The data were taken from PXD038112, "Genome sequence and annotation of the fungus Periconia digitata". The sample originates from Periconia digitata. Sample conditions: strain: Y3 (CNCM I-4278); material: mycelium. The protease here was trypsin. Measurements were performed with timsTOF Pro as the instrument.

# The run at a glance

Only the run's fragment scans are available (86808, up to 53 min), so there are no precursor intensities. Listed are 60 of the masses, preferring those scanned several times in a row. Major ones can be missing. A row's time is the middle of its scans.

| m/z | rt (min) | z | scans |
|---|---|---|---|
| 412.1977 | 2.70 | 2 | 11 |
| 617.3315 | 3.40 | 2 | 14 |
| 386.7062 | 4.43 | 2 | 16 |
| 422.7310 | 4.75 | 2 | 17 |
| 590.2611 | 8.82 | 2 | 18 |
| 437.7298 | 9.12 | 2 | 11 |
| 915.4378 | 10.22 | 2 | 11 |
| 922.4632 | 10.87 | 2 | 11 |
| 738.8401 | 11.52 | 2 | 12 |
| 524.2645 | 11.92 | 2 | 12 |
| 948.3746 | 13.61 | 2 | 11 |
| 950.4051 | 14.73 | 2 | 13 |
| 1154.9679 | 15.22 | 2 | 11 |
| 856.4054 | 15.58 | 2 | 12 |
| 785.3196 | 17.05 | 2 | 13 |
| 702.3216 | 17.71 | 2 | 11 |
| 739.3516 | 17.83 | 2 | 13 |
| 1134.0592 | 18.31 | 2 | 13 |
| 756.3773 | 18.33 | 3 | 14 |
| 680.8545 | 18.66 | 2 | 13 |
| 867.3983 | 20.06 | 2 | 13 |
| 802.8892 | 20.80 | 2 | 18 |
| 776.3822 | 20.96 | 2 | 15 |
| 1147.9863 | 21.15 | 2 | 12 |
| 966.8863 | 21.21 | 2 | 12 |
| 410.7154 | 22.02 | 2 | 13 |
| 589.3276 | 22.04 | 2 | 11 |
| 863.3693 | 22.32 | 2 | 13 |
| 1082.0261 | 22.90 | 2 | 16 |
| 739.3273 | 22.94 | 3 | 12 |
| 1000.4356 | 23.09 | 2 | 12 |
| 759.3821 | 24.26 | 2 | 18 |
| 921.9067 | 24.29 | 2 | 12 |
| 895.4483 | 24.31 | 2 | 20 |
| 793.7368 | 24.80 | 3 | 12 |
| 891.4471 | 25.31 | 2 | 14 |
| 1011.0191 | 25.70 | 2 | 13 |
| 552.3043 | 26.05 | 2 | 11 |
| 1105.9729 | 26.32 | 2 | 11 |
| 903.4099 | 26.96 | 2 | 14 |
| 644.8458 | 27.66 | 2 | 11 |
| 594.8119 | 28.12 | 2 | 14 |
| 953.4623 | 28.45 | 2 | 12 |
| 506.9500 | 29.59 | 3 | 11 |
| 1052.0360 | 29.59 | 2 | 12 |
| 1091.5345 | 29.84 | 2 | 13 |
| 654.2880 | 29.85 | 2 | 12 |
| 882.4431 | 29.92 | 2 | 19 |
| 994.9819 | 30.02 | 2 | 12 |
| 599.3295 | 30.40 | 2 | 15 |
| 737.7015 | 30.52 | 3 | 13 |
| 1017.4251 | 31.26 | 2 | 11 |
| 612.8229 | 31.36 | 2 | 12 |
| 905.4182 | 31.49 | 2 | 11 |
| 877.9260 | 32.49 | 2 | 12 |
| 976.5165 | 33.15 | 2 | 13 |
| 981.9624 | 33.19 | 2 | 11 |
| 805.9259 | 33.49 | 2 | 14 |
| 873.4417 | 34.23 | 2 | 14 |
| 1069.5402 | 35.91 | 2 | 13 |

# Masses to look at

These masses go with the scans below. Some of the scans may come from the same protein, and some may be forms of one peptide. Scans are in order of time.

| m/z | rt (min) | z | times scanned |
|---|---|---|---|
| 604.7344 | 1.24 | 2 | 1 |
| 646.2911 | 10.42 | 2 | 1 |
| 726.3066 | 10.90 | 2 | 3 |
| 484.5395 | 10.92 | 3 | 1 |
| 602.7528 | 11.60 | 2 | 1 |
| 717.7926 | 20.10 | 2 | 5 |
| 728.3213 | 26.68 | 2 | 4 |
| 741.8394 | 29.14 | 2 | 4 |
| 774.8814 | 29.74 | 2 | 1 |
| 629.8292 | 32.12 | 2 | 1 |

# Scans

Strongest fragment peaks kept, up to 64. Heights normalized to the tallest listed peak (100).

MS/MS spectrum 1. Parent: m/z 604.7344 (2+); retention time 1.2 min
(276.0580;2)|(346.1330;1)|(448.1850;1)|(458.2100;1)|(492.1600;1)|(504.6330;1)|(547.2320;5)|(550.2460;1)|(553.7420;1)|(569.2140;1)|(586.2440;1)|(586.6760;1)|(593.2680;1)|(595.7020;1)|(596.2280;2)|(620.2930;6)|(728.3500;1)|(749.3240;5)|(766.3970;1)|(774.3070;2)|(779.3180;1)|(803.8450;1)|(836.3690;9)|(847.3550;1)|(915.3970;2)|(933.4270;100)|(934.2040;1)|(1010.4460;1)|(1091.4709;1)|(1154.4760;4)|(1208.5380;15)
Fragment ions: 620.2930 is y5 | 836.3690 is y7 | 933.4270 is y8 | 547.2320 is y9(2+) | 458.2100 is y8-H2O(2+) | 596.2280 is p-NH3(2+)
Top candidate: DC(+57.02)PSETTNER, probability 0.70

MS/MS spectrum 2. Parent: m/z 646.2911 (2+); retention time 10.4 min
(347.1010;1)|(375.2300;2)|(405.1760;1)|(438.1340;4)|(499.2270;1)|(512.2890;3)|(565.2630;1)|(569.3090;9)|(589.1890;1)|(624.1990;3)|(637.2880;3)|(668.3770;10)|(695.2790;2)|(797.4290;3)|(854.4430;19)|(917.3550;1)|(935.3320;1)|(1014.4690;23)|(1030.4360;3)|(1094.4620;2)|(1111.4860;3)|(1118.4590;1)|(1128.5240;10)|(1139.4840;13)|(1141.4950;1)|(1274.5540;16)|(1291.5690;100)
Fragment ions: 375.2300 is y3 | 512.2890 is y4 | 569.3090 is y5 | 668.3770 is y6 | 797.4290 is y7 | 854.4430 is y8 | 1014.4690 is y9 | 1128.5240 is y10 | 438.1340 is b3 | 624.1990 is b5 | 917.3550 is b8 | 1030.4360 is b9 | 499.2270 is y9-NH3(2+) | 1111.4860 is y10-NH3 | 637.2880 is p-H2O(2+) | 1291.5690 is p | 347.1010 is internal-C(+57.02)GE
Top candidate: YNC(+57.02)GEVGHLSR, probability 0.99

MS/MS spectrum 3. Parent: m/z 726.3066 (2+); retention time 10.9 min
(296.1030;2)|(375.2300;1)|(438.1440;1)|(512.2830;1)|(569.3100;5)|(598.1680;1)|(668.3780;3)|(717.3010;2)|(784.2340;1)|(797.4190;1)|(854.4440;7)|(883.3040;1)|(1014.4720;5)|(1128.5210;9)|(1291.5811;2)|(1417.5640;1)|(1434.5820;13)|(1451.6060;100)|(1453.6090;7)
Compared with scan 2, this peptide measures about 160.03 Da heavier. Shared peaks include scan 2's y3, y4, y5, y6, y7, y8, y9 and y10. Moved by the same mass: that scan's b3 to 598.1680 (b4 here), b5 to 784.2340 (b6 here).
Fragment ions: 375.2300 is y3 | 512.2830 is y4 | 569.3100 is y5 | 668.3780 is y6 | 797.4190 is y7 | 854.4440 is y8 | 1014.4720 is y9 | 1128.5210 is y10 | 1291.5811 is y11 | 438.1440 is b3 | 598.1680 is b4 | 784.2340 is b6 | 883.3040 is b7 | 296.1030 is a2 | 717.3010 is p-H2O(2+) | 1451.6060 is p
Top candidate: C(+57.02)YNC(+57.02)GEVGHLSR, probability 0.99

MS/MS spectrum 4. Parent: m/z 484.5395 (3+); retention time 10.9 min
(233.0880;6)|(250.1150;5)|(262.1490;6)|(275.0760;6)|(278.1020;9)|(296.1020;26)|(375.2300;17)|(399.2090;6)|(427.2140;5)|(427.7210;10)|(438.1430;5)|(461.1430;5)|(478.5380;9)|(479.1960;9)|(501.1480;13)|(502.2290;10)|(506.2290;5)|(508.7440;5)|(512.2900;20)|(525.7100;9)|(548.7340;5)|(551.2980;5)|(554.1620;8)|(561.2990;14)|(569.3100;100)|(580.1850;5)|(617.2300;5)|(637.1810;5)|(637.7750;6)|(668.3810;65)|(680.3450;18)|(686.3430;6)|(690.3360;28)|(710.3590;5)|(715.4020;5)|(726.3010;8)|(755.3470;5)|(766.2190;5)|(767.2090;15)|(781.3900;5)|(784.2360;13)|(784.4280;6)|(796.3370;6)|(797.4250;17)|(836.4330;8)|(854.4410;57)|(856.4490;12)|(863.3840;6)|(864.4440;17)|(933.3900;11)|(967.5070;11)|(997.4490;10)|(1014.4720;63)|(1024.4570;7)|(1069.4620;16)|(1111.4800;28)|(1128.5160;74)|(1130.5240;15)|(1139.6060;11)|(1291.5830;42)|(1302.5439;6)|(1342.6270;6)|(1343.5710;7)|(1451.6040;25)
Same neutral mass as scan 3, at another charge and at about the same time. Shared peaks include that scan's y4, y5, y6, y7, y8, y9, y10 and y11.
Fragment ions: 262.1490 is y2 | 375.2300 is y3 | 512.2900 is y4 | 569.3100 is y5 | 668.3810 is y6 | 797.4250 is y7 | 399.2090 is y7(2+) | 854.4410 is y8 | 427.7210 is y8(2+) | 1014.4720 is y9 | 1128.5160 is y10 | 1291.5830 is y11 | 438.1430 is b3 | 784.2360 is b6 | 551.2980 is y5-H2O | 836.4330 is y8-H2O | 997.4490 is y9-NH3 | 1111.4800 is y10-NH3 | 637.7750 is y11-NH3(2+) | 637.1810 is b5-H2O | 766.2190 is b6-H2O | 767.2090 is b6-NH3 | 296.1020 is a2 | 478.5380 is p-H2O(3+) | 726.3010 is p(2+) | 1451.6040 is p | 461.1430 is internal-NC(+57.02)GE
Top candidate: C(+57.02)YNC(+57.02)GEVGHLSR, probability 0.99

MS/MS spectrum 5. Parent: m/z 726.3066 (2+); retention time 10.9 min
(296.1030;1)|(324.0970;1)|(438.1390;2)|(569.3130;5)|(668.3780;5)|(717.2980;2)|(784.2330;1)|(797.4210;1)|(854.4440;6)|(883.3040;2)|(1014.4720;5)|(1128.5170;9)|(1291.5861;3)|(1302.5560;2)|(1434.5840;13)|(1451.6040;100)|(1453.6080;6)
The same precursor as scan 3 and at about the same time. The peaks in common include that scan's b7, y5, y6, y7, y8, y9, y10 and y11.
Fragment ions: 569.3130 is y5 | 668.3780 is y6 | 797.4210 is y7 | 854.4440 is y8 | 1014.4720 is y9 | 1128.5170 is y10 | 1291.5861 is y11 | 324.0970 is b2 | 438.1390 is b3 | 784.2330 is b6 | 883.3040 is b7 | 296.1030 is a2 | 717.2980 is p-H2O(2+) | 1451.6040 is p
Top candidate: C(+57.02)YNC(+57.02)GEVGHLSR, probability 0.99

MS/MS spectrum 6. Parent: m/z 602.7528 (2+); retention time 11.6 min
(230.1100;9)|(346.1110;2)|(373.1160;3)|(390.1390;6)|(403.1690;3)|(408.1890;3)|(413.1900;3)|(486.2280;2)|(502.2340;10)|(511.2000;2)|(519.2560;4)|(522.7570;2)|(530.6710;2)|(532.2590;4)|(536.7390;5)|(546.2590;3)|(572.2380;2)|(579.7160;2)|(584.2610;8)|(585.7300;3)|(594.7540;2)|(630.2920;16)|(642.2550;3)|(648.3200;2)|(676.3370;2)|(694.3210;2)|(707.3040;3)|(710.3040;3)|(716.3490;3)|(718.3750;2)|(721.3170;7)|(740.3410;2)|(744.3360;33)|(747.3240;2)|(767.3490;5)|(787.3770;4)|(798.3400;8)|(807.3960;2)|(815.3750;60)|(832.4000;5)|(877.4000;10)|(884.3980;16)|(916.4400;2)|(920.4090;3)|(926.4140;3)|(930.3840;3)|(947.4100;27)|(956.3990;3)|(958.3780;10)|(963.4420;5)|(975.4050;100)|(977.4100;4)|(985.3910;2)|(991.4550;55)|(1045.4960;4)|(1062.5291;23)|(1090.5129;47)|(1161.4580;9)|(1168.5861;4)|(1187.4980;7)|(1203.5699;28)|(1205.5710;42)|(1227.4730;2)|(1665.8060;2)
Fragment ions: 230.1100 is y2 | 390.1390 is y3 | 403.1690 is b4 | 502.2340 is b5 | 630.2920 is b6 | 744.3360 is b7 | 815.3750 is b8 | 408.1890 is b8(2+) | 975.4050 is b9 | 536.7390 is b10(2+) | 373.1160 is y3-NH3 | 798.3400 is b8-NH3 | 958.3780 is b9-NH3 | 787.3770 is a8 | 947.4100 is a9
Top candidate: (-17.03)-QPGHVQNAC(+57.02)PN, probability 0.99

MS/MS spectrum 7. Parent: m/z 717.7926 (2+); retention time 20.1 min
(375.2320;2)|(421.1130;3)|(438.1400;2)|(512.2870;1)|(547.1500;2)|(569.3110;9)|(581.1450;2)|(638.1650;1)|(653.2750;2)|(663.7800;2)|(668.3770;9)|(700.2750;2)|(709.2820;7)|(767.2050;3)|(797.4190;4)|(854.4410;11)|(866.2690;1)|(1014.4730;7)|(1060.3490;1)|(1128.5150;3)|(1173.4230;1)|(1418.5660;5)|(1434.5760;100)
Compared with scan 4, the neutral mass is about 17.03 Da lighter. Shared peaks include scan 4's y3, y4, y5, y6, y7, y8, y9 and y10. Shifted by that mass: scan 4's b3 to 421.1130, b6 to 767.2050.
Fragment ions: 375.2320 is y3 | 512.2870 is y4 | 569.3110 is y5 | 668.3770 is y6 | 797.4190 is y7 | 854.4410 is y8 | 1014.4730 is y9 | 1128.5150 is y10 | 421.1130 is b3 | 581.1450 is b4 | 638.1650 is b5 | 767.2050 is b6 | 866.2690 is b7 | 1060.3490 is b9 | 1173.4230 is b10 | 709.2820 is p-NH3(2+) | 1434.5760 is p | 438.1400 is internal-YNC(+57.02)
Top candidate: C(+39.99)YNC(+57.02)GEVGHLSR, probability 0.75

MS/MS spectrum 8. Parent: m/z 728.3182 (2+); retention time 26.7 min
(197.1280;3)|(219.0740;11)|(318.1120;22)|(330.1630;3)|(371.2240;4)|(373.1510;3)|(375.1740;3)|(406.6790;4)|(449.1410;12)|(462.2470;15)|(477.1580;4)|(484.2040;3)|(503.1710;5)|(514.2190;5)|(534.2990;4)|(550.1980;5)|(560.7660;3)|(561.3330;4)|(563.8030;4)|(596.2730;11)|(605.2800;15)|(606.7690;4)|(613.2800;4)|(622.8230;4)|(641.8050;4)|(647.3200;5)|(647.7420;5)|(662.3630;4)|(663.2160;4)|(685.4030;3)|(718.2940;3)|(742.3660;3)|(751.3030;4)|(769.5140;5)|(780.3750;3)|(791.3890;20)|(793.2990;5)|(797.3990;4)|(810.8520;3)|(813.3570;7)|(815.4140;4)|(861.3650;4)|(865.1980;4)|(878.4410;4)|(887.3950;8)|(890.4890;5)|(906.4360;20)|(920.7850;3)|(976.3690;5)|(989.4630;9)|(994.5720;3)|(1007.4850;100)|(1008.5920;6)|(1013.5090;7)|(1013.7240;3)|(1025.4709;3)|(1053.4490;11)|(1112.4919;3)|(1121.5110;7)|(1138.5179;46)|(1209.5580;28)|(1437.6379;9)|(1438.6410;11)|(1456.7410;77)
Fragment ions: 462.2470 is y4 | 561.3330 is y5 | 662.3630 is y6 | 906.4360 is y8 | 1007.4850 is y9 | 1138.5179 is y10 | 1209.5580 is y11 | 605.2800 is y11(2+) | 318.1120 is b3 | 449.1410 is b4 | 550.1980 is b5 | 989.4630 is y9-H2O | 1121.5110 is y10-NH3 | 560.7660 is y10-H2O(2+) | 596.2730 is y11-H2O(2+) | 976.3690 is b9-H2O | 219.0740 is a2 | 330.1630 is internal-ETV | 477.1580 is internal-MTDE
Top candidate: DMAMTDETVSIDK, probability 0.99

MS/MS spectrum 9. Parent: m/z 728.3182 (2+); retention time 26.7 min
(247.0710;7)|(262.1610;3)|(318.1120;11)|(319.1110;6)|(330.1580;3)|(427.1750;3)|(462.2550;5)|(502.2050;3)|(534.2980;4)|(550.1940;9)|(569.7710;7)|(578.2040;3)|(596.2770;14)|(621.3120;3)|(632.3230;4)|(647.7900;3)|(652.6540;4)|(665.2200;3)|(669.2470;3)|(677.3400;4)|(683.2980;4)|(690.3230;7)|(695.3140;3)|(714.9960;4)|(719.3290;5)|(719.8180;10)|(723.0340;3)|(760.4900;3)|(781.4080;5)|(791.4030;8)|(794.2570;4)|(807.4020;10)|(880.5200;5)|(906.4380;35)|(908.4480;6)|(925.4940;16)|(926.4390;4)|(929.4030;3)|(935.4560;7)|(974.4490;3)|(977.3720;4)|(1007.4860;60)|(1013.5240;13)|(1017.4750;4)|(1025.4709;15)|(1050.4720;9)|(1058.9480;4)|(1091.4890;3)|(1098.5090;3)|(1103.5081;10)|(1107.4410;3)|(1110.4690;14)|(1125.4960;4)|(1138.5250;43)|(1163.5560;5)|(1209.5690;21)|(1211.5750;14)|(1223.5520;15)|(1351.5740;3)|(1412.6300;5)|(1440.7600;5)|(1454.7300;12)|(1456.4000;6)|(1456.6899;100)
The same precursor as scan 8 and at about the same time. The peaks in common include scan 8's b3, b5, y4, y8, y9, y10 and y11.
Fragment ions: 462.2550 is y4 | 791.4030 is y7 | 906.4380 is y8 | 1007.4860 is y9 | 1138.5250 is y10 | 569.7710 is y10(2+) | 1209.5690 is y11 | 247.0710 is b2 | 318.1120 is b3 | 550.1940 is b5 | 665.2200 is b6 | 794.2570 is b7 | 596.2770 is y11-H2O(2+) | 719.3290 is p-H2O(2+) | 719.8180 is p-NH3(2+)
Top candidate: DMAMTDETVSIDK, probability 0.99

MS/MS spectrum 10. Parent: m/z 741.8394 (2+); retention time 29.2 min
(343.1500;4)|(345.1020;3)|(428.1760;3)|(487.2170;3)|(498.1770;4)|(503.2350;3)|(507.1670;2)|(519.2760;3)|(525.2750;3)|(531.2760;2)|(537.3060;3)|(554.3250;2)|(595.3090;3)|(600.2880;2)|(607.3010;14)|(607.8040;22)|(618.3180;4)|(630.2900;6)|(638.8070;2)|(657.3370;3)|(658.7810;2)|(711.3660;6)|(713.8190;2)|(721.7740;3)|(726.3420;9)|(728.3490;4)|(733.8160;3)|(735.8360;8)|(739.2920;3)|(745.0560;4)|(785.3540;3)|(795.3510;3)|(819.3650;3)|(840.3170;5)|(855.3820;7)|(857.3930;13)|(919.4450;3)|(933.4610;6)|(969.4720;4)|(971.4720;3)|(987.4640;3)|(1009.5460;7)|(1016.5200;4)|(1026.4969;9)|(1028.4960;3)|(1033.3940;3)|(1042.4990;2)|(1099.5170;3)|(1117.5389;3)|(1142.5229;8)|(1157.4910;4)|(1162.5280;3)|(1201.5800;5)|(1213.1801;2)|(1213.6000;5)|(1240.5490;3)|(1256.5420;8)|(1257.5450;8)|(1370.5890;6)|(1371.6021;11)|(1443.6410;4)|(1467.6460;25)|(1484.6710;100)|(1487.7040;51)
Fragment ions: none made
Top candidate: none found

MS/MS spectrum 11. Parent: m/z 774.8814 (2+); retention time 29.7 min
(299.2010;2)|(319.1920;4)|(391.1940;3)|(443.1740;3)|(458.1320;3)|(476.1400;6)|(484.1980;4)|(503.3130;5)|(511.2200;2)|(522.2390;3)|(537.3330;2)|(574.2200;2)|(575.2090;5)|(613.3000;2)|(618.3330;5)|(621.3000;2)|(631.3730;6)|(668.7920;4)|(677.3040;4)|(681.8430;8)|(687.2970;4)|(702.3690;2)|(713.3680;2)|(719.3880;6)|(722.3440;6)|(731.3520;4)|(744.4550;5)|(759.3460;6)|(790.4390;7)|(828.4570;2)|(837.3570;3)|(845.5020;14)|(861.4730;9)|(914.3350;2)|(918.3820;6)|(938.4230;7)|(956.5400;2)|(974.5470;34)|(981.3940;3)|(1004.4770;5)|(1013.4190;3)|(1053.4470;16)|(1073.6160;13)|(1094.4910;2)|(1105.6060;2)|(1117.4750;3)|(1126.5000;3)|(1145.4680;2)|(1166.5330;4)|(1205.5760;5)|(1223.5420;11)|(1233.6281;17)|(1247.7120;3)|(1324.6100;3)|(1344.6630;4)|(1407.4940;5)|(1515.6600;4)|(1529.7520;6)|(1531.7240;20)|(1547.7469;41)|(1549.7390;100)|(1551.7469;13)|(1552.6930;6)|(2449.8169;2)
Fragment ions: 319.1920 is y3 | 503.3130 is y5 | 631.3730 is y6 | 744.4550 is y7 | 845.5020 is y8 | 974.5470 is y9 | 1073.6160 is y10 | 1233.6281 is y11 | 681.8430 is y12(2+) | 476.1400 is b4 | 575.2090 is b5 | 918.3820 is b8 | 1117.4750 is b10 | 956.5400 is y9-H2O | 1344.6630 is y12-H2O | 458.1320 is b4-H2O
Top candidate: DAEC(+57.02)VETLQAIATK, probability 0.99
Probably co-isolated: VGGLGLDTDTVMSER (2+, m/z 775.37): 621.3000 is y5 | 722.3440 is y6 | 938.4230 is y8 | 1053.4470 is y9 | 1166.5330 is y10 | 1223.5420 is y11

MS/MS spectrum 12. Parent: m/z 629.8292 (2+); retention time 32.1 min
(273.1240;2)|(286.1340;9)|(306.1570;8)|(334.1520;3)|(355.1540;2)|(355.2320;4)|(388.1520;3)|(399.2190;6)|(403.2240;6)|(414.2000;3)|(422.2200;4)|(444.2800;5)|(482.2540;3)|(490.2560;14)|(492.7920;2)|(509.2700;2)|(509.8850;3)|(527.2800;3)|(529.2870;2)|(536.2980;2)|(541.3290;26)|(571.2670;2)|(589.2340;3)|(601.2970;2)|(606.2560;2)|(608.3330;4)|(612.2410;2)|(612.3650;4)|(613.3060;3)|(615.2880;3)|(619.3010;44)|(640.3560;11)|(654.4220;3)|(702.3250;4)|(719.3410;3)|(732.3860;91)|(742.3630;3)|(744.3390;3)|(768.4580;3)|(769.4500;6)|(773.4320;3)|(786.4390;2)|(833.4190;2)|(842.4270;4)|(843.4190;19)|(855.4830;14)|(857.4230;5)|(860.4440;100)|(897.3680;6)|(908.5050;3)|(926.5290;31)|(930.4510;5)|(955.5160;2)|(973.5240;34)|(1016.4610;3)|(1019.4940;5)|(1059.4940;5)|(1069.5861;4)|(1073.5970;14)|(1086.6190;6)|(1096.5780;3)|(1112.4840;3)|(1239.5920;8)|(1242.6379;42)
Fragment ions: 403.2240 is y3 | 490.2560 is y4 | 619.3010 is y5 | 732.3860 is y6 | 860.4440 is y7 | 973.5240 is y8 | 1086.6190 is y9 | 286.1340 is b3 | 399.2190 is b4 | 527.2800 is b5 | 640.3560 is b6 | 273.1240 is y2-NH3 | 601.2970 is y5-H2O | 842.4270 is y7-H2O | 843.4190 is y7-NH3 | 422.2200 is y7-NH3(2+) | 955.5160 is y8-H2O | 1069.5861 is y9-NH3 | 509.2700 is b5-H2O | 612.3650 is a6 | 355.2320 is internal-ILQ
Top candidate: GDILQLESLDR, probability 0.99
Probably co-isolated: WFASNLPPLSK (2+, m/z 630.34): 334.1520 is b2 | 444.2800 is y4 | 541.3290 is y5 | 768.4580 is y7 | 855.4830 is y8 | 926.5290 is y9 | 1073.5970 is y10

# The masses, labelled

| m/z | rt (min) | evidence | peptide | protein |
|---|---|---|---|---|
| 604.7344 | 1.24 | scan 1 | DC(+57.02)PSETTNER (uncertain) | CCHC-type domain-containing protein (A0A9W4UA52), if the peptide is right |
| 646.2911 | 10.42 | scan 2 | YNC(+57.02)GEVGHLSR | CCHC-type domain-containing protein (A0A9W4UA52) |
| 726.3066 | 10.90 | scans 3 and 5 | C(+57.02)YNC(+57.02)GEVGHLSR | CCHC-type domain-containing protein (A0A9W4UA52) |
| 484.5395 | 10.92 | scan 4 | C(+57.02)YNC(+57.02)GEVGHLSR | CCHC-type domain-containing protein (A0A9W4UA52) |
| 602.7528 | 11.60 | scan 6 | (-17.03)-QPGHVQNAC(+57.02)PN | CCHC-type domain-containing protein (A0A9W4UA52) |
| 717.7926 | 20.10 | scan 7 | C(+39.99)YNC(+57.02)GEVGHLSR (uncertain) | CCHC-type domain-containing protein (A0A9W4UA52), if the peptide is right |
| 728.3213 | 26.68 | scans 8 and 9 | DMAMTDETVSIDK | Major facilitator superfamily (MFS) profile domain-containing protein (A0A9W4UKY2) |
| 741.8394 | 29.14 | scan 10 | unknown | - |
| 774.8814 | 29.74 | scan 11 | DAEC(+57.02)VETLQAIATK | Major facilitator superfamily (MFS) profile domain-containing protein (A0A9W4UKY2) |
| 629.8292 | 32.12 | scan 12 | GDILQLESLDR | Major facilitator superfamily (MFS) profile domain-containing protein (A0A9W4UKY2) |

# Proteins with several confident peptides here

- Scans 2, 3, 4, 5 and 6: 3 peptides of CCHC-type domain-containing protein (PDIGIT_LOCUS4234, A0A9W4UA52). These scans cover residues 11-22 and 39-49 of its 49 residues. Scans 1 and 7 may belong here too.
- Scans 8, 9, 11 and 12: 3 peptides of Major facilitator superfamily (MFS) profile domain-containing protein (PDIGIT_LOCUS10033, A0A9W4UKY2). These scans cover residues 22-45 and 276-289 of its 528 residues.